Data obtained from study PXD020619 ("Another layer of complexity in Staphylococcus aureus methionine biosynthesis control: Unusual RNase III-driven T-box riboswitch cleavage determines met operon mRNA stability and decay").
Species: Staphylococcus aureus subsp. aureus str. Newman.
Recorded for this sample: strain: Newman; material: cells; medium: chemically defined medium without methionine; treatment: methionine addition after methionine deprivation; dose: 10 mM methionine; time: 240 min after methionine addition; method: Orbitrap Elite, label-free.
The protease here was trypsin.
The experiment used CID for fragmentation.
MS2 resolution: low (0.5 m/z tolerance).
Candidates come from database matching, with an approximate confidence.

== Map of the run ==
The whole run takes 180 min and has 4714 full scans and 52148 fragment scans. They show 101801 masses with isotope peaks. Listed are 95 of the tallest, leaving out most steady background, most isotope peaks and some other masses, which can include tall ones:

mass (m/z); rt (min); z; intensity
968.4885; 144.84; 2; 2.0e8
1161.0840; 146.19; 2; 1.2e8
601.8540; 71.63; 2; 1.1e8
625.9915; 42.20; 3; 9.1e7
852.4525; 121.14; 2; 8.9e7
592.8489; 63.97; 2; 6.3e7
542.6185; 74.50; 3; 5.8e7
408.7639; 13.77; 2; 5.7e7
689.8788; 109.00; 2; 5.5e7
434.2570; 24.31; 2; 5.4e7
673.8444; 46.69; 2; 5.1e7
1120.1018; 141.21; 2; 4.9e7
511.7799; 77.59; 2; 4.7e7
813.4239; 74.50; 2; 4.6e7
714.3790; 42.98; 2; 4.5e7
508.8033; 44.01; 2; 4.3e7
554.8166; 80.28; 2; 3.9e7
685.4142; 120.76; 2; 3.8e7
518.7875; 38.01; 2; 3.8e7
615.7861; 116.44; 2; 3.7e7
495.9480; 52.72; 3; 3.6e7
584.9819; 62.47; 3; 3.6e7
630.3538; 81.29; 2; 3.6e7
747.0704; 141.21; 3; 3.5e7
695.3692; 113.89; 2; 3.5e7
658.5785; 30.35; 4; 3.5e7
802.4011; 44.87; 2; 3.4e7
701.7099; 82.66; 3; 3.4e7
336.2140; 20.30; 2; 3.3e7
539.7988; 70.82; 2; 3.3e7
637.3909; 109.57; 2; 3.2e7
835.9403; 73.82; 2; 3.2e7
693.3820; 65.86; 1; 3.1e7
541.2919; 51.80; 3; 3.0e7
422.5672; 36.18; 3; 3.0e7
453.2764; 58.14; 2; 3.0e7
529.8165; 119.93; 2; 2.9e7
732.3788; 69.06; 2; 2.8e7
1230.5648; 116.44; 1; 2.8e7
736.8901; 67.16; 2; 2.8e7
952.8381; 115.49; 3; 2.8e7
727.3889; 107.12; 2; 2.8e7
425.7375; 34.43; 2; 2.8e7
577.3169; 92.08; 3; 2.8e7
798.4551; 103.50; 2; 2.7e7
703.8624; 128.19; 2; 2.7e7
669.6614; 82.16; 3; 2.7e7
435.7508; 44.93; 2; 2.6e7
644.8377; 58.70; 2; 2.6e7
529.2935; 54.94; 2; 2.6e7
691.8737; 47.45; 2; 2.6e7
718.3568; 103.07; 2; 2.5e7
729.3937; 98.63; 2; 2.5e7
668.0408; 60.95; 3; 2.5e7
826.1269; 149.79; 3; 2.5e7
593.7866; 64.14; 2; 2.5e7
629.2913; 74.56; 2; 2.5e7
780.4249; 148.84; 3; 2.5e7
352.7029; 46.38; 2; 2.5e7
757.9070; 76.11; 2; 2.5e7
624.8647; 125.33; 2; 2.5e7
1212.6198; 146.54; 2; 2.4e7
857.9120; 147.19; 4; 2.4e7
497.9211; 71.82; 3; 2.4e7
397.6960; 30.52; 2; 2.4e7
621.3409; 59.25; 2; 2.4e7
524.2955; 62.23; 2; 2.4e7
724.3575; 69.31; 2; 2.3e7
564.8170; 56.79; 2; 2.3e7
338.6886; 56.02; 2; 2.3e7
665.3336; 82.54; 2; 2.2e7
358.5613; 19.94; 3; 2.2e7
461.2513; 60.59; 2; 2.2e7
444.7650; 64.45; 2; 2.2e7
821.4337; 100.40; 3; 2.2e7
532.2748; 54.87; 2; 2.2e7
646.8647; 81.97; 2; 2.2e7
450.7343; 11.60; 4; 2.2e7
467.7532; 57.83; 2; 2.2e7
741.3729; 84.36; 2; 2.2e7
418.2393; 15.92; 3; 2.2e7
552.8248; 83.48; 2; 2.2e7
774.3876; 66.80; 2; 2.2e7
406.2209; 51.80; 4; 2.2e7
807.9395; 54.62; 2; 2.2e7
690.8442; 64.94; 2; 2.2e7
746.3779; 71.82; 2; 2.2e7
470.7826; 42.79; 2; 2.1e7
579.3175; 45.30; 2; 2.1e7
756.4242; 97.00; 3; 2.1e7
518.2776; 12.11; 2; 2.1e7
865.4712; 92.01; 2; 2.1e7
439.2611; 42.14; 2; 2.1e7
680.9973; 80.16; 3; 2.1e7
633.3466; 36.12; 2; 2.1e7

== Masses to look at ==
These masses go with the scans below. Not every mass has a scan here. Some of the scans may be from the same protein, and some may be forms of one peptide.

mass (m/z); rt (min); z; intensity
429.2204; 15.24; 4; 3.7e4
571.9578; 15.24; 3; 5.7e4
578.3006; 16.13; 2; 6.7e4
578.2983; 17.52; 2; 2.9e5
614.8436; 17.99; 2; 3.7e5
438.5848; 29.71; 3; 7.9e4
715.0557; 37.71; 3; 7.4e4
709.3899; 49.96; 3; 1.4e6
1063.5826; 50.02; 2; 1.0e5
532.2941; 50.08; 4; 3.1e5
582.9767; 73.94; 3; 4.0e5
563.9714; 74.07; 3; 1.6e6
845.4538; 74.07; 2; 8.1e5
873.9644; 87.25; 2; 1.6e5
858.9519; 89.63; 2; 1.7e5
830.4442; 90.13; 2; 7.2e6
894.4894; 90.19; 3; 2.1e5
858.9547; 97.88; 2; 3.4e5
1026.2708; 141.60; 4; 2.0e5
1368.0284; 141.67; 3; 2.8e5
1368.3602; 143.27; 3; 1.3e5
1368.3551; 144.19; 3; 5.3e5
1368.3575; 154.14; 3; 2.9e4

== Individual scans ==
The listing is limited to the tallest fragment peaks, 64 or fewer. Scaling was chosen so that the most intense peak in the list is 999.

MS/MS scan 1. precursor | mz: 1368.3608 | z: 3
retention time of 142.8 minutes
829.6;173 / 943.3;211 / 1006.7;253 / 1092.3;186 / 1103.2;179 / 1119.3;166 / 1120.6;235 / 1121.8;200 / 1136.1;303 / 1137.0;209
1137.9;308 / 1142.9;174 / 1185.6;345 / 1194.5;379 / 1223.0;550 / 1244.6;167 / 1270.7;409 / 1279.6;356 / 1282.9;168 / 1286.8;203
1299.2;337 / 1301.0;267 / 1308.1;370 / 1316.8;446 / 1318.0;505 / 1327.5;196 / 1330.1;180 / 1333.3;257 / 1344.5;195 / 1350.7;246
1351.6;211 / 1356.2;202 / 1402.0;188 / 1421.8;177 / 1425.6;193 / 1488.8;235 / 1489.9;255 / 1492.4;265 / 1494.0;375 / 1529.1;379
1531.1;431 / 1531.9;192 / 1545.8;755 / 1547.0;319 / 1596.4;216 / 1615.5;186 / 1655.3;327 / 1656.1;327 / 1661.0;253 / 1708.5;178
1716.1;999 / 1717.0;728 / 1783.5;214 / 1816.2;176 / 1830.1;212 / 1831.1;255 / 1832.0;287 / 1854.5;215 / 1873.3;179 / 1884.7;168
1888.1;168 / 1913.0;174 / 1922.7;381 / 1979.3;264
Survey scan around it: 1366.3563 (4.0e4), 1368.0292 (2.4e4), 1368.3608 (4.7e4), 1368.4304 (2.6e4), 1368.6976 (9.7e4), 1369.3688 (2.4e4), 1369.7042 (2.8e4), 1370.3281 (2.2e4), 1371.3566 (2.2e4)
ID: SGTLTYEAVHQ[Deamidated]LTEEGIGQTTAVGIGGDPVNGTNFIDVLK (prob. 40%) or SGTLTYEAVHQLTEEGIGQTTAVGIGGDPVNGTNFIDVLK at M+1 (prob. 25%) or SGTLTYEAVHQLTEEGIGQ[Deamidated]TTAVGIGGDPVNGTNFIDVLK (prob. 5%)
Protein: Succinate--CoA ligase [ADP-forming] subunit alpha (sucD, P66866), if the peptide is right
Annotated peaks for the leading candidate: 1006.7 (y9) | 1120.6 (y10) | 1136.1 (b22-H2O^2) | 1270.7 (b25-H2O^2) | 1279.6 (b25^2) | 1286.8 (y26^2 or y37^3) | 1299.2 (b26-H2O^2) | 1308.1 (b26^2) | 1316.8 (y12) | 1402.0 (y28^2) | 1488.8 (y14) | 1489.9 (y14 iso1) | 1492.4 (b30^2) | 1545.8 (y15) | 1547.0 (y15 iso1) | 1661.0 (b15) | 1716.1 (y17) | 1717.0 (y17 iso1) | 1873.3 (y36^2 or b37^2) | 1888.1 (b18) | 1922.7 (b38^2) | 1979.3 (b39^2)

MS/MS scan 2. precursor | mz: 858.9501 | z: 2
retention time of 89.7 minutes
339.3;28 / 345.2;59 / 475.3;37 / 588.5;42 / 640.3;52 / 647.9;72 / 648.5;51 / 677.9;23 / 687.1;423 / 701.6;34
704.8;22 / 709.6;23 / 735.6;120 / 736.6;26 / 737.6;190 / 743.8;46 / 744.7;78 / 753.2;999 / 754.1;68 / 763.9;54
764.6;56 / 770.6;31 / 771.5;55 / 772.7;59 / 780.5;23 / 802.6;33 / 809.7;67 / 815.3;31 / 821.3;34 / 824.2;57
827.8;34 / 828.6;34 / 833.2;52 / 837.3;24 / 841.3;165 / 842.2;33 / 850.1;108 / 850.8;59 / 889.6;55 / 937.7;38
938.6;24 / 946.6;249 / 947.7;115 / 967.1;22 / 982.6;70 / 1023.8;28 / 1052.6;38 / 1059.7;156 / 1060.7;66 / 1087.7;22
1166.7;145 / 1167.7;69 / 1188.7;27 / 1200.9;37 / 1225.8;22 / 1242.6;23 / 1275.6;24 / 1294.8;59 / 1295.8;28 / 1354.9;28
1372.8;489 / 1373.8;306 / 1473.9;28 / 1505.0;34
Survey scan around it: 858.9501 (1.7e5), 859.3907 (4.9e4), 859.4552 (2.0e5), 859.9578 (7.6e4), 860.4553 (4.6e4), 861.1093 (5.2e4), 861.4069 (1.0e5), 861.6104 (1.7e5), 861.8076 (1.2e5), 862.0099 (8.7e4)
ID: TAATPSEIGSTLIE[Carbamidomethyl]AAK (prob. 30%) or TAATPSEIGSTLIEAAK[Carbamidomethyl] (prob. 5%)
Protein: Succinate--CoA ligase [ADP-forming] subunit alpha (sucD, P66866), if the peptide is right
Annotated peaks for the leading candidate: 345.2 (b4) | 475.3 (y4) | 588.5 (y5) | 640.3 (b7-H2O) | 687.1 (y13^2) | 701.6 (y6) | 737.6 (y14^2) | 771.5 (b8) | 802.6 (y7) | 850.1 (prec-H2O^2) | 889.6 (y8) | 946.6 (y9) | 947.7 (y9 iso1) | 1059.7 (y10) | 1060.7 (y10 iso1) | 1188.7 (y11) | 1242.6 (b13) | 1275.6 (y12) | 1354.9 (y13-H2O) | 1372.8 (y13) | 1373.8 (y13 iso1) | 1473.9 (y14)

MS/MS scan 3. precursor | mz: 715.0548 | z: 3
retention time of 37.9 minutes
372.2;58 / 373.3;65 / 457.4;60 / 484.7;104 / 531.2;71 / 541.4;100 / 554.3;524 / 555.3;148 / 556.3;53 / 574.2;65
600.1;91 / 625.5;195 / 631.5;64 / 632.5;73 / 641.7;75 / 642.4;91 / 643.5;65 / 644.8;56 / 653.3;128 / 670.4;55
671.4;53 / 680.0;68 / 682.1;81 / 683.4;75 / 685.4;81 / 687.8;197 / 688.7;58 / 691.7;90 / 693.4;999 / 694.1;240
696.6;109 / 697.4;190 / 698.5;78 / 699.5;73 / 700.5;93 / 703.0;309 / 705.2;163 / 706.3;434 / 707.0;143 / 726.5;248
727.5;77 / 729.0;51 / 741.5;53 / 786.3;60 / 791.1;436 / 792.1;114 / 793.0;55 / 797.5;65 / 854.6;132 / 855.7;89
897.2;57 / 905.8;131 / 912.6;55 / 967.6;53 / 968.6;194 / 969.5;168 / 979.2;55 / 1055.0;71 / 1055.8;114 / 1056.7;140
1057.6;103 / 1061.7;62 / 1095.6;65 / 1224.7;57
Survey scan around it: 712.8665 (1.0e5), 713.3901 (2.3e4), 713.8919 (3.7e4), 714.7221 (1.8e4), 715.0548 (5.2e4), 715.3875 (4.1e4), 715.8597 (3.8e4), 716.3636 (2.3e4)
ID: ANM[Oxidation]TKPVVGFIGGQTAPPGKR at M+1 (prob. 99%)
Protein: Succinate--CoA ligase [ADP-forming] subunit alpha (sucD, P66866)
Annotated peaks: 457.4 (y4) | 484.7 (y10^2) | 541.4 (y11^2) | 554.3 (y5) | 555.3 (y5 iso1) | 625.5 (y6) | 642.4 (b6-NH3) | 644.8 (b13^2) | 653.3 (y19^3) | 726.5 (y7) | 727.5 (y7 iso1) | 791.1 (y16^2) | 854.6 (y8) | 855.7 (y8 iso1) | 905.8 (y18^2) | 968.6 (y10) | 979.2 (y19^2) | 1061.7 (b10)

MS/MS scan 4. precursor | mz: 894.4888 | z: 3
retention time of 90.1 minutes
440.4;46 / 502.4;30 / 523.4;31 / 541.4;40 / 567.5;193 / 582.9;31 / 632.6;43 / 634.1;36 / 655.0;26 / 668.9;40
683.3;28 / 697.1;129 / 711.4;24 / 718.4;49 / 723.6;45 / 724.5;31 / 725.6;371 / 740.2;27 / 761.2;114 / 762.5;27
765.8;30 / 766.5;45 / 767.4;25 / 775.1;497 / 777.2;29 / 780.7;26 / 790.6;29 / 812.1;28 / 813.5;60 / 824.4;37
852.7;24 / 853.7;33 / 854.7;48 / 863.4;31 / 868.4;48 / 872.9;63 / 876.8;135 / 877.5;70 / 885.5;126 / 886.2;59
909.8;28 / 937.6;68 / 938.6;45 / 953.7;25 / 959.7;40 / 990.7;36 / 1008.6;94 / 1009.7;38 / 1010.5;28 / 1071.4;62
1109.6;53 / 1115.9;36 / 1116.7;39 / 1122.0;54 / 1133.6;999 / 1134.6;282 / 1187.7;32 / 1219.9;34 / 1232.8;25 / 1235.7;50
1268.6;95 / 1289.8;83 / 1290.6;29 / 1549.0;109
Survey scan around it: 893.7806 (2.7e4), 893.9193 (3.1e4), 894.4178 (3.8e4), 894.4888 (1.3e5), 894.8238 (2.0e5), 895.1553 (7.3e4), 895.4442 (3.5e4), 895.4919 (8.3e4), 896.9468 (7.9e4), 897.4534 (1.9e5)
ID: IVAGVTPGKGGQVVEGVPVFNTVEEAK (prob. 90%)
Protein: Succinate--CoA ligase [ADP-forming] subunit alpha (sucD, P66866)
Annotated peaks: 440.4 (b5) | 523.4 (b6-H2O) | 541.4 (b6) | 567.5 (y10^2) | 582.9 (b13^2) | 632.6 (b14^2) | 697.1 (b15^2) | 725.6 (b16^2) | 775.1 (b17^2) | 1133.6 (y10) | 1134.6 (y10 iso1) | 1268.6 (b26^2) | 1289.8 (y12) | 1290.6 (y12 iso1) | 1549.0 (b17)

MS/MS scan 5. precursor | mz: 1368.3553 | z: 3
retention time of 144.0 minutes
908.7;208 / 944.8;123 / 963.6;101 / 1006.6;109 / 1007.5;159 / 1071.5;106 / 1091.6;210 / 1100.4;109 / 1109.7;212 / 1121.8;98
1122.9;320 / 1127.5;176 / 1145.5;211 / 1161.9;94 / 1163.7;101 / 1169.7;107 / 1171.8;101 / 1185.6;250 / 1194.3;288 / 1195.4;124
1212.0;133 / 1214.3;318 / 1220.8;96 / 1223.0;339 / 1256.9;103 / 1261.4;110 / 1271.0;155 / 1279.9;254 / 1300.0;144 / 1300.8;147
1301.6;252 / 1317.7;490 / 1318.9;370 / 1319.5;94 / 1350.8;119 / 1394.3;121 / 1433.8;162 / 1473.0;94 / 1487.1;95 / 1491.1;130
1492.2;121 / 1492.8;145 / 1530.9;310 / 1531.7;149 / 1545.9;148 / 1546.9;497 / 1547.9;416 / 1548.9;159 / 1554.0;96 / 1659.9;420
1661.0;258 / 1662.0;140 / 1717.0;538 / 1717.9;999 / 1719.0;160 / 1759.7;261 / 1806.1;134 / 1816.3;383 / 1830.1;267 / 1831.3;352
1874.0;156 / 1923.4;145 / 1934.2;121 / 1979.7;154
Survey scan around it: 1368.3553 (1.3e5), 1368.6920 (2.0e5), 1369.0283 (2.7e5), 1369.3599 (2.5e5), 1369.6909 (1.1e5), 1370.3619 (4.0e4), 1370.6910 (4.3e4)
ID: SGTLTYEAVHQLTEEGIGQTTAVGIGGDPVN[Deamidated]GTNFIDVLK (prob. 50%) or SGTLTYEAVHQLTEEGIGQTTAVGIGGDPVNGTN[Deamidated]FIDVLK (prob. 35%)
Protein: Succinate--CoA ligase [ADP-forming] subunit alpha (sucD, P66866)
Annotated peaks for the leading candidate: 908.7 (y18^2) | 1006.6 (y9) | 1121.8 (y10) | 1169.7 (b11-H2O) | 1194.3 (y24^2 or b23^2) | 1220.8 (y11) | 1223.0 (y25^2 or b24^2) | 1300.8 (b12) | 1317.7 (y12) | 1318.9 (y12 iso1) | 1530.9 (b14) | 1531.7 (b14 iso1) | 1546.9 (y15) | 1547.9 (y15 iso1) | 1659.9 (b15 or y16) | 1717.0 (y17) | 1830.1 (b17) | 1831.3 (b17 iso1)

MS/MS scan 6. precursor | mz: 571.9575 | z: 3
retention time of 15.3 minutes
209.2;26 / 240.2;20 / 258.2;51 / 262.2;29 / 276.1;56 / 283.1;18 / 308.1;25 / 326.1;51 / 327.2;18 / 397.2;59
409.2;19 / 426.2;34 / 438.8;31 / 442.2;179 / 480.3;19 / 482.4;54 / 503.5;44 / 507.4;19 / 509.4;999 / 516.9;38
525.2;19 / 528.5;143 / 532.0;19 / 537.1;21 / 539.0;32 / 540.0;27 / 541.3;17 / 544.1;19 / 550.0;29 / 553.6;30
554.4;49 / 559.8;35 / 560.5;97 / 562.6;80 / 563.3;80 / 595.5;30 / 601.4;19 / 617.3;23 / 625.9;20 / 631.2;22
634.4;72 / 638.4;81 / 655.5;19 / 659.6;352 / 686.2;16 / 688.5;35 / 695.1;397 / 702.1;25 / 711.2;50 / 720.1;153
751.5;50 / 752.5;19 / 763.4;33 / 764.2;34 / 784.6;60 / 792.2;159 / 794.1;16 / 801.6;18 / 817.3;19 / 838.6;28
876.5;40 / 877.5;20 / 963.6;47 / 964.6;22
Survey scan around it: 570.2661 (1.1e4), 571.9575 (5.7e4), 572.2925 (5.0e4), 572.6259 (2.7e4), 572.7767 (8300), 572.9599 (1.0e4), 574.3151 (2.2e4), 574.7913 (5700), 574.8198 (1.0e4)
ID: MGHAGAIISGGKGTAEEK (prob. 99%)
Protein: Succinate--CoA ligase [ADP-forming] subunit alpha (sucD, P66866)
Annotated peaks: 258.2 (y2-H2O) | 276.1 (y2) | 326.1 (b3) | 397.2 (b4) | 438.8 (y9^2) | 482.4 (y10^2) | 509.4 (y16^3) | 528.5 (y17^3) | 539.0 (y11^2) | 560.5 (b13-H2O^2) | 595.5 (y12^2) | 617.3 (y6-NH3) | 634.4 (y6) | 638.4 (b7) | 659.6 (y14^2) | 695.1 (y15^2) | 720.1 (b16^2) | 751.5 (b8) | 752.5 (b8 iso1) | 763.4 (y16^2) | 784.6 (b17^2) | 792.2 (y17^2) | 838.6 (b9) | 876.5 (y9) | 963.6 (y10) | 964.6 (y10 iso1)

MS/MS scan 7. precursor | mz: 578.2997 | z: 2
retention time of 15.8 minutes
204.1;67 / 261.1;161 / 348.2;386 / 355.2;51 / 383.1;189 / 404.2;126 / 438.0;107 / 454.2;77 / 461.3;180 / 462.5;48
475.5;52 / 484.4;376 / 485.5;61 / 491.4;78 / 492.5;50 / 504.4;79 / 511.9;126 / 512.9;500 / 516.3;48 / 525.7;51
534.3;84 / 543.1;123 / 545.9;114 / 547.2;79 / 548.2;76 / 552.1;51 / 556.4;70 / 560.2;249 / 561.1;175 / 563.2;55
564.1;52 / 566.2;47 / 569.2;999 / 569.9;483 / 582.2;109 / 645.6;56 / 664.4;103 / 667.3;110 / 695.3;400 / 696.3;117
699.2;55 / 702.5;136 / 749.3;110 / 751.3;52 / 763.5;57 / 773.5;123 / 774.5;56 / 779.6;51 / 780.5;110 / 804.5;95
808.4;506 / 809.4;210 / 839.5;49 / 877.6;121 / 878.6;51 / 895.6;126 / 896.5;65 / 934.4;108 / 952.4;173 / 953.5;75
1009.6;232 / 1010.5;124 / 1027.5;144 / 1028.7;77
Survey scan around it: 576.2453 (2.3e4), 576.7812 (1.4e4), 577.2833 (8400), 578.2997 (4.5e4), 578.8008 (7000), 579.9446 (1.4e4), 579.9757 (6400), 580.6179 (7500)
ID: MGH[Carbamidomethyl]AGAIISGGK (prob. 60%) or [Carbamidomethyl]-MGHAGAIISGGK (prob. 15%)
Protein: Succinate--CoA ligase [ADP-forming] subunit alpha (sucD, P66866), if the peptide is right
Annotated peaks for the leading candidate: 204.1 (y2) | 261.1 (y3) | 348.2 (y4) | 355.2 (a3) | 383.1 (b3) | 454.2 (b4) | 461.3 (y5) | 462.5 (y5 iso1) | 484.4 (y10^2) | 512.9 (y11^2) | 556.4 (y6-H2O) | 569.2 (prec-H2O^2) | 582.2 (b6) | 695.3 (b7) | 696.3 (b7 iso1) | 702.5 (y8) | 773.5 (y9) | 774.5 (y9 iso1) | 780.5 (a8) | 808.4 (b8) | 809.4 (b8 iso1) | 895.6 (b9) | 896.5 (b9 iso1) | 934.4 (b10-H2O) | 952.4 (b10) | 953.5 (b10 iso1) | 1009.6 (b11) | 1010.5 (b11 iso1)

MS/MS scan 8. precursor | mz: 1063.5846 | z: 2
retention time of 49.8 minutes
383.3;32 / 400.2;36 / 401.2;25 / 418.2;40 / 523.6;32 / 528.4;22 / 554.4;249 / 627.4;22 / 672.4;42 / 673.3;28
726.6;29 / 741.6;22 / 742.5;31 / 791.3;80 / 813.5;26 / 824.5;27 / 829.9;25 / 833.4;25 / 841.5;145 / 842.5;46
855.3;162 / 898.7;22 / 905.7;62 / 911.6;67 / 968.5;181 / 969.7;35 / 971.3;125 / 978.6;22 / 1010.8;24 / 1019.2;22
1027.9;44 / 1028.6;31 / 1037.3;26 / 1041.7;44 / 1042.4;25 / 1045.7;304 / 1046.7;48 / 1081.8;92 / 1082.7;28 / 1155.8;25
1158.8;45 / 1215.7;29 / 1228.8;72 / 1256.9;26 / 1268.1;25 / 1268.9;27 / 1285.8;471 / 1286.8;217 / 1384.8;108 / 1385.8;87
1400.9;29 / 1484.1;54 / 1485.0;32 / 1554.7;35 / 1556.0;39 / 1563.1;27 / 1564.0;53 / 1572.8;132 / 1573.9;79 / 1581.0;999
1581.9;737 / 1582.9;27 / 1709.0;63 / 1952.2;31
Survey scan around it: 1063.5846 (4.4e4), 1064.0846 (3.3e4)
ID: ANMTKPVVGFIGGQTAPPGKR (prob. 99%)
Protein: Succinate--CoA ligase [ADP-forming] subunit alpha (sucD, P66866)
Annotated peaks: 400.2 (b4-H2O) | 418.2 (b4) | 528.4 (b5-H2O) | 554.4 (y5) | 726.6 (y7) | 791.3 (y16^2) | 813.5 (a8) | 824.5 (b8-NH3) | 841.5 (b8) | 842.5 (b8 iso1) | 855.3 (y17^2) | 898.7 (b9) | 905.7 (y18^2) | 911.6 (y9) | 968.5 (y10) | 969.7 (y10 iso1) | 971.3 (y19^2) | 1045.7 (b10) | 1046.7 (b10 iso1) | 1081.8 (y11) | 1082.7 (y11 iso1) | 1158.8 (b11) | 1215.7 (b12) | 1228.8 (y12) | 1268.9 (y13-NH3) | 1285.8 (y13) | 1286.8 (y13 iso1) | 1384.8 (y14) | 1385.8 (y14 iso1) | 1400.9 (b14) | 1556.0 (b16-NH3) | 1563.1 (y16-H2O) | 1564.0 (y16-NH3) | 1572.8 (b16) | 1573.9 (b16 iso1) | 1581.0 (y16) | 1581.9 (y16 iso1) | 1709.0 (y17) | 1952.2 (b20)

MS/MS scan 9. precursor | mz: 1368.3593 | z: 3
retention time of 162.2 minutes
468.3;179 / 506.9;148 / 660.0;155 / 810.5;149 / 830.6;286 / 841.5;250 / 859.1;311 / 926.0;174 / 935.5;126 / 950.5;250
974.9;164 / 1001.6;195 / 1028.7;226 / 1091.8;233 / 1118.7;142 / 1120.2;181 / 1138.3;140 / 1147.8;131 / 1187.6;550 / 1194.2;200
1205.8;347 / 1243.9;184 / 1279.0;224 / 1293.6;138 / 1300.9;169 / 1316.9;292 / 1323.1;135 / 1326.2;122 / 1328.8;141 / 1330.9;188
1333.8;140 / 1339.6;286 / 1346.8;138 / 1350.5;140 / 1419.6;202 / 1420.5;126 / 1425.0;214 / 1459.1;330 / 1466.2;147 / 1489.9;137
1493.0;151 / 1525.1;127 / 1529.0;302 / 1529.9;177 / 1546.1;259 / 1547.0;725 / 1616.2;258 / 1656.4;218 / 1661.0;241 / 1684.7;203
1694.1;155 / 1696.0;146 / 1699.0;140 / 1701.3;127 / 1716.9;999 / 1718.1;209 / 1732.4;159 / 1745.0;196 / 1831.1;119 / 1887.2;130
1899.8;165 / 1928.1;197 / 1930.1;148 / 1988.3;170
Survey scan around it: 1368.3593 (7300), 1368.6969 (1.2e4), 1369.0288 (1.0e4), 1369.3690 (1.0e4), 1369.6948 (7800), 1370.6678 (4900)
ID: SGTLTYEAVHQLTEEGIGQTTAVGIGGDPVN[Deamidated]GTNFIDVLK (prob. 25%) or SGTLTYEAVHQLTEEGIGQTTAVGIGGDPVNGTN[Deamidated]FIDVLK (prob. 20%) or SGTLTYEAVHQLTEEGIGQTTAVGIGGDPVNGTNFIDVLK at M+1 (prob. 5%)
Protein: Succinate--CoA ligase [ADP-forming] subunit alpha (sucD, P66866), if the peptide is right
Annotated peaks for the leading candidate: 859.1 (b16^2 or y17^2) | 1187.6 (b11) | 1194.2 (b23^2 or y24^2) | 1339.6 (y39^3) | 1459.1 (y29^2) | 1489.9 (y14) | 1547.0 (y15) | 1699.0 (y17-H2O or b16-H2O) | 1716.9 (y17 or b16) | 1887.2 (y19 or b18)

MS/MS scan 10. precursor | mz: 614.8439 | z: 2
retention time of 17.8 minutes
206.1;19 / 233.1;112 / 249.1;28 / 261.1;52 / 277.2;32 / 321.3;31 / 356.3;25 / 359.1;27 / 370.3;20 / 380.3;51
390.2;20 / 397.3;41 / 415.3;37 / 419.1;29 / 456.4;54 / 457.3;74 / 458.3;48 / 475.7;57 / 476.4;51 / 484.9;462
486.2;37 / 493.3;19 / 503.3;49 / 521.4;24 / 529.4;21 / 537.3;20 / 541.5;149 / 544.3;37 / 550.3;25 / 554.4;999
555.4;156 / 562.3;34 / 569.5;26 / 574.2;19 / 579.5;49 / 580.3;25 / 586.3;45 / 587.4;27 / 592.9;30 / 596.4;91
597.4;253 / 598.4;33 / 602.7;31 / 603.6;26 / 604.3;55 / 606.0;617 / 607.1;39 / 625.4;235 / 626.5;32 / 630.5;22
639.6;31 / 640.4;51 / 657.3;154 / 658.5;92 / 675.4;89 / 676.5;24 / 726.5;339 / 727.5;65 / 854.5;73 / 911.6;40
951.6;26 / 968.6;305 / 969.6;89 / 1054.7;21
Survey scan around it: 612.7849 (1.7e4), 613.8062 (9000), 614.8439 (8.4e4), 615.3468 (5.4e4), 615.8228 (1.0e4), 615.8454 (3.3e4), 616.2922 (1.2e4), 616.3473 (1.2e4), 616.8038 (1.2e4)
Relative to scan 8, the neutral mass is about 897.48 Da lighter. Recurring here: scan 8's y5, y7, y9 and y10. Moved by the same mass: scan 8's b11 to 261.1 (b2 here), b14 to 503.3 (b5 here), b16 to 675.4 (b7 here), b20 to 1054.7 (b11 here).
ID: FIGGQTAPPGKR (prob. 99%)
Protein: Succinate--CoA ligase [ADP-forming] subunit alpha (sucD, P66866)
Annotated peaks: 233.1 (a2) | 261.1 (b2) | 457.3 (y4) | 484.9 (y10^2) | 503.3 (b5) | 537.3 (y5-NH3) | 541.5 (y11^2) | 554.4 (y5) | 555.4 (y5 iso1) | 586.3 (b6-H2O) | 604.3 (b6) | 606.0 (prec-H2O^2) | 625.4 (y6) | 626.5 (y6 iso1) | 657.3 (b7-H2O) | 675.4 (b7) | 676.5 (b7 iso1) | 726.5 (y7) | 727.5 (y7 iso1) | 854.5 (y8) | 911.6 (y9) | 951.6 (y10-NH3) | 968.6 (y10) | 969.6 (y10 iso1) | 1054.7 (b11)

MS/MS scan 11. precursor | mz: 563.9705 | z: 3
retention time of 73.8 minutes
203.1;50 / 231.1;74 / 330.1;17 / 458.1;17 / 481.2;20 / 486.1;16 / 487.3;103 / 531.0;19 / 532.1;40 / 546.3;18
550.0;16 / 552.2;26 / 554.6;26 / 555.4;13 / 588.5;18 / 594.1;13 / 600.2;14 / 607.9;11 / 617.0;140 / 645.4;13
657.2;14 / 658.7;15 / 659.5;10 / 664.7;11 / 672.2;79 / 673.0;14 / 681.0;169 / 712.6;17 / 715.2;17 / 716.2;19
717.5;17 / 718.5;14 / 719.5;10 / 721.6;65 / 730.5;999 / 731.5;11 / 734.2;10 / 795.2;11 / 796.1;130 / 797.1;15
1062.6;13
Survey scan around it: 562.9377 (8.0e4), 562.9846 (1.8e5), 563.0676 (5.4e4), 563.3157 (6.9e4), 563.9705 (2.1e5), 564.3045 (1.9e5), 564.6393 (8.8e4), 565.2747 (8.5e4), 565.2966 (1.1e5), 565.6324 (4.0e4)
ID: VMVQGITGSTALFHTK (prob. 99%)
Protein: Succinate--CoA ligase [ADP-forming] subunit alpha (sucD, P66866)
Annotated peaks: 203.1 (a2) | 487.3 (y14^3 or b10^2) | 532.1 (y4) | 617.0 (y12^2) | 681.0 (y13^2) | 730.5 (y14^2) | 796.1 (y15^2)

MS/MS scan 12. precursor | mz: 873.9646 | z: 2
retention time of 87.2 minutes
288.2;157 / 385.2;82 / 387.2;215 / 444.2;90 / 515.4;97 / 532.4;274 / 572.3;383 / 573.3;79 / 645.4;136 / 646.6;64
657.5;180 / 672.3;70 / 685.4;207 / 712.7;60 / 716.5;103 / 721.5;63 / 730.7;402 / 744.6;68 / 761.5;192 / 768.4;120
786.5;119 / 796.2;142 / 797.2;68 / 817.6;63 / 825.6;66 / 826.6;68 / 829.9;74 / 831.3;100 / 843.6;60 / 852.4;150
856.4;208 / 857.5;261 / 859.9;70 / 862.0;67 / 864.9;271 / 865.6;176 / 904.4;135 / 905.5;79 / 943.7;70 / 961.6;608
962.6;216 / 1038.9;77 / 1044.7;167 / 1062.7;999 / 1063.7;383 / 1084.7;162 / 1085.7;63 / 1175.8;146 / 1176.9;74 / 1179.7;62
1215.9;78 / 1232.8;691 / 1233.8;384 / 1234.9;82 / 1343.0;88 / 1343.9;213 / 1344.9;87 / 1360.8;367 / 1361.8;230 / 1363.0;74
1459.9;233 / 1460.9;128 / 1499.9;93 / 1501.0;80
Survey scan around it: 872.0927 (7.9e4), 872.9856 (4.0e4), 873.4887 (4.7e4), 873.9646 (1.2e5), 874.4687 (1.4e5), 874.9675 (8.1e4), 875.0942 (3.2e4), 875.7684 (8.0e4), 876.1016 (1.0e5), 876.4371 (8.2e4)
Compared with scan 11, the neutral mass is about 57.02 Da heavier. Shared peaks include that scan's y4, y14^2 and y15^2.
ID: [Carbamidomethyl]-VMVQGITGSTALFHTK (prob. 85%)
Protein: Succinate--CoA ligase [ADP-forming] subunit alpha (sucD, P66866)
Annotated peaks: 288.2 (b2) | 385.2 (y3) | 387.2 (b3) | 515.4 (b4) | 532.4 (y4) | 572.3 (b5) | 573.3 (b5 iso1) | 645.4 (y5) | 657.5 (a6) | 685.4 (b6) | 716.5 (y6) | 721.5 (y14-H2O^2) | 730.7 (y14^2) | 768.4 (b7-H2O) | 786.5 (b7) | 796.2 (y15^2) | 817.6 (y7) | 825.6 (b8-H2O) | 826.6 (b8-NH3) | 843.6 (b8) | 864.9 (prec-H2O^2) | 904.4 (y8) | 905.5 (y8 iso1) | 943.7 (y9-H2O) | 961.6 (y9) | 962.6 (y9 iso1) | 1044.7 (y10-H2O) | 1062.7 (y10) | 1063.7 (y10 iso1) | 1084.7 (b11-H2O) | 1175.8 (y11) | 1176.9 (y11 iso1) | 1232.8 (y12) | 1233.8 (y12 iso1) | 1360.8 (y13) | 1361.8 (y13 iso1) | 1459.9 (y14) | 1460.9 (y14 iso1) | 1499.9 (b14) | 1501.0 (b14 iso1)

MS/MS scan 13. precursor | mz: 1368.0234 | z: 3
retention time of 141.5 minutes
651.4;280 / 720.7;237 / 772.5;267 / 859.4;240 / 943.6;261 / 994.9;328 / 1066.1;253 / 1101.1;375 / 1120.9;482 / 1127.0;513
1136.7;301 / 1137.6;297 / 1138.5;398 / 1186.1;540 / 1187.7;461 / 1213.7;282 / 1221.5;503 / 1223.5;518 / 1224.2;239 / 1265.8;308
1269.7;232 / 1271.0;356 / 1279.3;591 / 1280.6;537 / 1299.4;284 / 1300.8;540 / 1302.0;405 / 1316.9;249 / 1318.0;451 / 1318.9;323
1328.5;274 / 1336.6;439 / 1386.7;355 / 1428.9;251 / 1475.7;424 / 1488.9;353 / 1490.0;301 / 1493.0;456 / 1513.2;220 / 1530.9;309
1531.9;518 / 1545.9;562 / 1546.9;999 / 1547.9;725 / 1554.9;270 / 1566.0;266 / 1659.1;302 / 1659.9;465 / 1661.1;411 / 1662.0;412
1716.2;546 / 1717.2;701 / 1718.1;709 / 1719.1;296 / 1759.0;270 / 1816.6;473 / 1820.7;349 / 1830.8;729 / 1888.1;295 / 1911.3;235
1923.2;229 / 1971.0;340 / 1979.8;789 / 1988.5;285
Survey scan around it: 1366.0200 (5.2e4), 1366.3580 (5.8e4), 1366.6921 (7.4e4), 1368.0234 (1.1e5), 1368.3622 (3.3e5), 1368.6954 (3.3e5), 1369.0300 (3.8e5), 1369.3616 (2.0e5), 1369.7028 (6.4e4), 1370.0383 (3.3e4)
ID: SGTLTYEAVHQLTEEGIGQTTAVGIGGDPVNGTNFIDVLK (prob. 90%)
Protein: Succinate--CoA ligase [ADP-forming] subunit alpha (sucD, P66866)
Annotated peaks: 859.4 (b16^2) | 943.6 (y19^2) | 1120.9 (y10) | 1187.7 (b11) | 1279.3 (b25^2) | 1300.8 (b12) | 1302.0 (b12 iso1) | 1316.9 (y12) | 1336.6 (b27^2) | 1488.9 (y14) | 1490.0 (y14 iso1) | 1530.9 (b14) | 1545.9 (y15) | 1659.1 (y16) | 1659.9 (b15) | 1661.1 (b15 iso1) | 1716.2 (y17) | 1717.2 (y17 iso1) | 1979.8 (y38^2)

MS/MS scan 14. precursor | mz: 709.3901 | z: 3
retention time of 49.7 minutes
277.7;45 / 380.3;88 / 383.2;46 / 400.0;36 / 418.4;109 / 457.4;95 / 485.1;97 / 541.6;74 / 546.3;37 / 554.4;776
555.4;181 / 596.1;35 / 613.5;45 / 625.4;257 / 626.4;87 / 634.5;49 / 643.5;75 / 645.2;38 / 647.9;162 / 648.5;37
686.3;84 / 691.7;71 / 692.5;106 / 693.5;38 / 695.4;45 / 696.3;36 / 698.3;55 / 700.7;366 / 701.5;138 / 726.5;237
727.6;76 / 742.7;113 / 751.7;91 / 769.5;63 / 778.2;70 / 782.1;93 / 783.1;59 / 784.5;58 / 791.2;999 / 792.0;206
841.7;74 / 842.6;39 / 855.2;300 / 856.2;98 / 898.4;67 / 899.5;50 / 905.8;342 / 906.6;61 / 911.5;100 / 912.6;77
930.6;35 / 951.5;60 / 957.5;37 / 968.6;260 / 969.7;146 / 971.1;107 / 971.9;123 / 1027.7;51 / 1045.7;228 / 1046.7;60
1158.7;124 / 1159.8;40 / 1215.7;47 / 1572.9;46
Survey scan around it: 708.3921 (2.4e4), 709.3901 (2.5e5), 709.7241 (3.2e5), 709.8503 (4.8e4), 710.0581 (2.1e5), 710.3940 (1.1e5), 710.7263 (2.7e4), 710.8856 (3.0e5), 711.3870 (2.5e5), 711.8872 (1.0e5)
The same neutral mass as scan 8, in a different charge state and at about the same time. Shared peaks include that scan's y5, y7, y9, y10, y16^2, y17^2, y18^2 and y19^2.
ID: ANMTKPVVGFIGGQTAPPGKR (prob. 99%)
Protein: Succinate--CoA ligase [ADP-forming] subunit alpha (sucD, P66866)
Annotated peaks: 277.7 (y5^2) | 418.4 (b4) | 457.4 (y4) | 485.1 (y10^2) | 541.6 (y11^2) | 546.3 (b5) | 554.4 (y5) | 555.4 (y5 iso1) | 625.4 (y6) | 626.4 (y6 iso1) | 634.5 (y13-H2O^2) | 647.9 (y19^3) | 700.7 (b14^2) | 726.5 (y7) | 727.6 (y7 iso1) | 742.7 (y15^2 or b15-H2O^2) | 751.7 (b15^2) | 782.1 (y16-H2O^2) | 791.2 (y16^2) | 841.7 (b8) | 842.6 (b8 iso1) | 855.2 (y17^2) | 905.8 (y18^2) | 911.5 (y9) | 968.6 (y10) | 969.7 (y10 iso1) | 971.1 (y19^2) | 1045.7 (b10) | 1046.7 (b10 iso1) | 1158.7 (b11) | 1159.8 (b11 iso1) | 1215.7 (b12) | 1572.9 (b16)

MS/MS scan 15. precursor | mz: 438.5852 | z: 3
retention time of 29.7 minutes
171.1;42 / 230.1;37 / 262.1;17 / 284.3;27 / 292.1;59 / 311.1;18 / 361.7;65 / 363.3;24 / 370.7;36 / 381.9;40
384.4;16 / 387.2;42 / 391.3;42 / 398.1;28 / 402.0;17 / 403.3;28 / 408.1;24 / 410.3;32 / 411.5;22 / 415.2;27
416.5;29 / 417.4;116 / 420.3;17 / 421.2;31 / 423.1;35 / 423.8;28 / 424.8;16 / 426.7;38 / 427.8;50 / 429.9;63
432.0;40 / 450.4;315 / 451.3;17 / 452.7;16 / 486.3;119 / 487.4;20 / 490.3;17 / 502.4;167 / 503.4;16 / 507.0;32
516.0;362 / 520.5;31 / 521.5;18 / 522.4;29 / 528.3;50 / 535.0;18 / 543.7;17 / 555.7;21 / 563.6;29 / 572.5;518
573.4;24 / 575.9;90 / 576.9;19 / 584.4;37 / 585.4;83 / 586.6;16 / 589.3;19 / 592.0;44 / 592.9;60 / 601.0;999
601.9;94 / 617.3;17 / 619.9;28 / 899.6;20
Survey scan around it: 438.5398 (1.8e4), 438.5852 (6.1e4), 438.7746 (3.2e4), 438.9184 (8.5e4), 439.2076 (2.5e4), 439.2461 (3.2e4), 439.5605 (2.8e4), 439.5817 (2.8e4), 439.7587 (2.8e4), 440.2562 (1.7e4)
ID: IGIMPGYIH[Carbamidomethyl]KK (prob. 55%) or IGIMPGYIHK[Carbamidomethyl]K (prob. 15%)
Protein: Succinate--CoA ligase [ADP-forming] subunit alpha (sucD, P66866), if the peptide is right
Annotated peaks for the leading candidate: 171.1 (b2) | 284.3 (b3) | 415.2 (b4) | 450.4 (y7^2) | 516.0 (y8^2) | 520.5 (b9^2) | 572.5 (y9^2) | 584.4 (b10^2) | 601.0 (y10^2)

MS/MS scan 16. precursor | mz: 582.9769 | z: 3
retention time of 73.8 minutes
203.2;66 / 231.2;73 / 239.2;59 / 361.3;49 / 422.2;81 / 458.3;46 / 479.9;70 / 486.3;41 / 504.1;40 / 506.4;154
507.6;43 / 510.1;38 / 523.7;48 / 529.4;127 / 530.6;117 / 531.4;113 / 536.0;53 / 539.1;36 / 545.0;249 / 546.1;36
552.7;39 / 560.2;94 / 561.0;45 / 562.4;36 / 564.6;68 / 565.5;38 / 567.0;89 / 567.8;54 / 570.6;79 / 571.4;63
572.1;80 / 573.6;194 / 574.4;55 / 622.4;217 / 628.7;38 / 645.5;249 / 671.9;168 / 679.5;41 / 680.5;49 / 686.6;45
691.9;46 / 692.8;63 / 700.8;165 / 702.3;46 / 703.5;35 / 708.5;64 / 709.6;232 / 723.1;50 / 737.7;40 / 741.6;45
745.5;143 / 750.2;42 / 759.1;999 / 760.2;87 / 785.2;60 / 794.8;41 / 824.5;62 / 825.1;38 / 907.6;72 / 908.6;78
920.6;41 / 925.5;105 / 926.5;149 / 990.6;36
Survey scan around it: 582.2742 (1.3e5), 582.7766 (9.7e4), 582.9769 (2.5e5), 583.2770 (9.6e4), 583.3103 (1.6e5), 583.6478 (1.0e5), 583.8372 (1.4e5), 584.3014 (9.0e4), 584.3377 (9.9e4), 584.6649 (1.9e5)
Relative to scan 11, the neutral mass is about 57.02 Da heavier. Moved by the same mass, divided by the ion's charge: scan 11's y12^2 to 645.5, y13^2 to 709.6, y14^2 to 759.1, y15^2 to 824.5.
ID: VMVQGITGSTALFH[Carbamidomethyl]TK (prob. 70%)
Protein: Succinate--CoA ligase [ADP-forming] subunit alpha (sucD, P66866), if the peptide is right
Annotated peaks: 203.2 (a2) | 458.3 (b4) | 506.4 (y14^3) | 560.2 (y10^2) | 645.5 (y12^2) | 702.3 (y5) | 709.6 (y13^2) | 759.1 (y14^2) | 824.5 (y15^2)

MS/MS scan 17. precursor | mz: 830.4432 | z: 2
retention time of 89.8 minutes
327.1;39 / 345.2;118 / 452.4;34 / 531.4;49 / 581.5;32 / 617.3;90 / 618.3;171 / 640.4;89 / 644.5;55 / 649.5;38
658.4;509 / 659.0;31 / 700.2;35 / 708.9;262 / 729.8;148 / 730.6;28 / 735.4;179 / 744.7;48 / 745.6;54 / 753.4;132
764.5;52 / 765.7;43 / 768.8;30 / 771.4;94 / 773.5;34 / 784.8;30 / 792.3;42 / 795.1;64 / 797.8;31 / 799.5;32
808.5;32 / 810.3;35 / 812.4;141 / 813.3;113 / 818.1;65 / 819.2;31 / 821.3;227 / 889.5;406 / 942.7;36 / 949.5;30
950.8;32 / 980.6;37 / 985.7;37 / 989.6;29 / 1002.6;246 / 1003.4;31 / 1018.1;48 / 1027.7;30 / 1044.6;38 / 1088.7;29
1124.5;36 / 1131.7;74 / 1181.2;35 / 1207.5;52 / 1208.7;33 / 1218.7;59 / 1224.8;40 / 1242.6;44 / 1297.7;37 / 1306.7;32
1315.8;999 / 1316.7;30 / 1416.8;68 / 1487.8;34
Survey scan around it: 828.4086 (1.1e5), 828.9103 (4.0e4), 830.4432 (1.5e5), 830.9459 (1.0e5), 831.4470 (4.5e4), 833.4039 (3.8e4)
ID: TAATPSEIGSTLIEAAK (prob. 99%)
Protein: Succinate--CoA ligase [ADP-forming] subunit alpha (sucD, P66866)
Annotated peaks: 327.1 (b4-H2O) | 345.2 (b4) | 531.4 (y5) | 640.4 (b7-H2O) | 644.5 (y6) | 658.4 (b7) | 708.9 (y14^2) | 735.4 (y15-H2O^2) | 745.6 (y7) | 753.4 (b8-H2O) | 771.4 (b8) | 821.3 (prec-H2O^2) | 889.5 (y9) | 1002.6 (y10) | 1003.4 (y10 iso1) | 1131.7 (y11) | 1218.7 (y12) | 1224.8 (b13-H2O) | 1242.6 (b13) | 1297.7 (y13-H2O) | 1315.8 (y13) | 1316.7 (y13 iso1) | 1416.8 (y14) | 1487.8 (y15)

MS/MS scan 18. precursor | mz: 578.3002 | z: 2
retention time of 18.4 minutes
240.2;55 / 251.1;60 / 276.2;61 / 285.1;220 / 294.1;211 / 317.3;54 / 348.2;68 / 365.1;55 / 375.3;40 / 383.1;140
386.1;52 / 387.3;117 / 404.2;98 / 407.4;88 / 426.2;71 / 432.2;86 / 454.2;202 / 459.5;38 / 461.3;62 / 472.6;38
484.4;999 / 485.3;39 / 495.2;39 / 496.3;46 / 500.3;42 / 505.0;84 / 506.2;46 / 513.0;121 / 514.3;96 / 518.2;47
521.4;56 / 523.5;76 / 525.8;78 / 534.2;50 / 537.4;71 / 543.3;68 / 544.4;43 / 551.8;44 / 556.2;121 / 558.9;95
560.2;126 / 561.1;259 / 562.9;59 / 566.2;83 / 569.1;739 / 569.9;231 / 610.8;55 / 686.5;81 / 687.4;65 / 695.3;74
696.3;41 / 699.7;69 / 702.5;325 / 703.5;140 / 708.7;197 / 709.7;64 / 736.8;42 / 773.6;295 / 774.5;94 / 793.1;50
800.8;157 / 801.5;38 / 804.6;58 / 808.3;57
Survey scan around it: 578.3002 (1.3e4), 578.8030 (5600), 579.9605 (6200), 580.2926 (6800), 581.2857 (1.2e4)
ID: MGH[Carbamidomethyl]AGAIISGGK (prob. 65%) or [Carbamidomethyl]-MGHAGAIISGGK (prob. 10%)
Protein: Succinate--CoA ligase [ADP-forming] subunit alpha (sucD, P66866), if the peptide is right
Annotated peaks for the leading candidate: 348.2 (y4) | 365.1 (b3-H2O) | 383.1 (b3) | 387.3 (y9^2) | 426.2 (a4) | 454.2 (b4) | 461.3 (y5) | 484.4 (y10^2) | 513.0 (y11^2) | 569.1 (prec-H2O^2) | 695.3 (b7) | 696.3 (b7 iso1) | 702.5 (y8) | 703.5 (y8 iso1) | 773.6 (y9) | 774.5 (y9 iso1) | 808.3 (b8)

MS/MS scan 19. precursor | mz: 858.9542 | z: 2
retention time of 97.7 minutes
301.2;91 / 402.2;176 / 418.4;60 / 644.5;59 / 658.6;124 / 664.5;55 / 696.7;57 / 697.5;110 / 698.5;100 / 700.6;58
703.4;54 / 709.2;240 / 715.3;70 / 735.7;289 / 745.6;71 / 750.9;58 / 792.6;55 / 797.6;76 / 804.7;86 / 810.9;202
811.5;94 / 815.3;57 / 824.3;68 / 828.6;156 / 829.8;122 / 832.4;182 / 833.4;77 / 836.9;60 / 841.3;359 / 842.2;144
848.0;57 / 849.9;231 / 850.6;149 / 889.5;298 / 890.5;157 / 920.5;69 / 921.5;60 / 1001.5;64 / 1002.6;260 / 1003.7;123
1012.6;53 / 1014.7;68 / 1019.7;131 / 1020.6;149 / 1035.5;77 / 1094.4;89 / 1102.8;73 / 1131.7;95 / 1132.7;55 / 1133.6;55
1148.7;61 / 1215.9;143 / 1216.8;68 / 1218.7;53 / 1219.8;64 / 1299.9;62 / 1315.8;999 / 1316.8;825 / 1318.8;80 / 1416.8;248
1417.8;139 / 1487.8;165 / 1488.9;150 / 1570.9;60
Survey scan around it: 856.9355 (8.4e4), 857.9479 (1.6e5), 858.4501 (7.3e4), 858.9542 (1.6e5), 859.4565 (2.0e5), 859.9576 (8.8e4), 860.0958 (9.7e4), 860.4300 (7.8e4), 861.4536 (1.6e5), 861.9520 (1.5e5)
Relative to scan 17, this peptide measures about 57.02 Da heavier. Shared peaks include that scan's y9, y10, y11, y12, y13, y14, y14^2 and y15. Shifted by that mass: that scan's b4 to 402.2, b7 to 715.3, b8 to 828.6, b13 to 1299.9.
ID: [Carbamidomethyl]-TAATPSEIGSTLIEAAK (prob. 65%)
Protein: Succinate--CoA ligase [ADP-forming] subunit alpha (sucD, P66866), if the peptide is right
Annotated peaks: 301.2 (b3) | 402.2 (b4) | 418.4 (y4) | 644.5 (y6) | 658.6 (y13^2) | 709.2 (y14^2) | 715.3 (b7) | 745.6 (y7) | 828.6 (b8) | 832.4 (y8) | 833.4 (y8 iso1) | 849.9 (prec-H2O^2) | 889.5 (y9) | 890.5 (y9 iso1) | 1002.6 (y10) | 1003.7 (y10 iso1) | 1131.7 (y11) | 1132.7 (y11 iso1) | 1218.7 (y12) | 1299.9 (b13) | 1315.8 (y13) | 1316.8 (y13 iso1) | 1416.8 (y14) | 1417.8 (y14 iso1) | 1487.8 (y15) | 1488.9 (y15 iso1) | 1570.9 (b16)

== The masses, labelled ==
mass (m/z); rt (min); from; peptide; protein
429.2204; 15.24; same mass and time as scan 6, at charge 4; MGHAGAIISGGKGTAEEK; sucD
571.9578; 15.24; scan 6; MGHAGAIISGGKGTAEEK; sucD
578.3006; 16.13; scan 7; MGH[Carbamidomethyl]AGAIISGGK (uncertain); sucD, if the peptide is right
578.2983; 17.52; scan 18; MGH[Carbamidomethyl]AGAIISGGK (uncertain); sucD, if the peptide is right
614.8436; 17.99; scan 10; FIGGQTAPPGKR; sucD
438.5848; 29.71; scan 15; IGIMPGYIH[Carbamidomethyl]KK (uncertain); sucD, if the peptide is right
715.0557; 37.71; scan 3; ANM[Oxidation]TKPVVGFIGGQTAPPGKR at M+1; sucD
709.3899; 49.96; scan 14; ANMTKPVVGFIGGQTAPPGKR; sucD
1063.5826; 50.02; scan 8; ANMTKPVVGFIGGQTAPPGKR; sucD
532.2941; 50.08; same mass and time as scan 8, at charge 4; ANMTKPVVGFIGGQTAPPGKR; sucD
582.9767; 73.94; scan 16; VMVQGITGSTALFH[Carbamidomethyl]TK (uncertain); sucD, if the peptide is right
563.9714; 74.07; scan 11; VMVQGITGSTALFHTK; sucD
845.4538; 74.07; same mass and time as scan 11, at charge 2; VMVQGITGSTALFHTK; sucD
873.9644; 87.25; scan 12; [Carbamidomethyl]-VMVQGITGSTALFHTK; sucD
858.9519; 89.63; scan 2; TAATPSEIGSTLIE[Carbamidomethyl]AAK (only a guess); sucD, if the peptide is right
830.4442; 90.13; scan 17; TAATPSEIGSTLIEAAK; sucD
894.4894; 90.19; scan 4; IVAGVTPGKGGQVVEGVPVFNTVEEAK; sucD
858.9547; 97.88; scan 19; [Carbamidomethyl]-TAATPSEIGSTLIEAAK (uncertain); sucD, if the peptide is right
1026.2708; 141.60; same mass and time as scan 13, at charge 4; SGTLTYEAVHQLTEEGIGQTTAVGIGGDPVNGTNFIDVLK; sucD
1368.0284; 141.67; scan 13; SGTLTYEAVHQLTEEGIGQTTAVGIGGDPVNGTNFIDVLK; sucD
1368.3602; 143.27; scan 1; SGTLTYEAVHQ[Deamidated]LTEEGIGQTTAVGIGGDPVNGTNFIDVLK (only a guess); sucD, if the peptide is right
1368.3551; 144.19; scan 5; SGTLTYEAVHQLTEEGIGQTTAVGIGGDPVN[Deamidated]GTNFIDVLK (site uncertain); sucD
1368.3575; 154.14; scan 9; SGTLTYEAVHQLTEEGIGQTTAVGIGGDPVN[Deamidated]GTNFIDVLK (only a guess); sucD, if the peptide is right

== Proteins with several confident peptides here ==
- Scans 3, 4, 5, 6, 8, 10, 11, 12, 13, 14 and 17: 7 peptides of Succinate--CoA ligase [ADP-forming] subunit alpha (sucD, P66866). These scans cover residues 11-26, 35-61, 154-193, 224-262 and 273-289 of its 302 residues. Scans 1, 2, 7, 9, 15, 16, 18 and 19 may belong here too.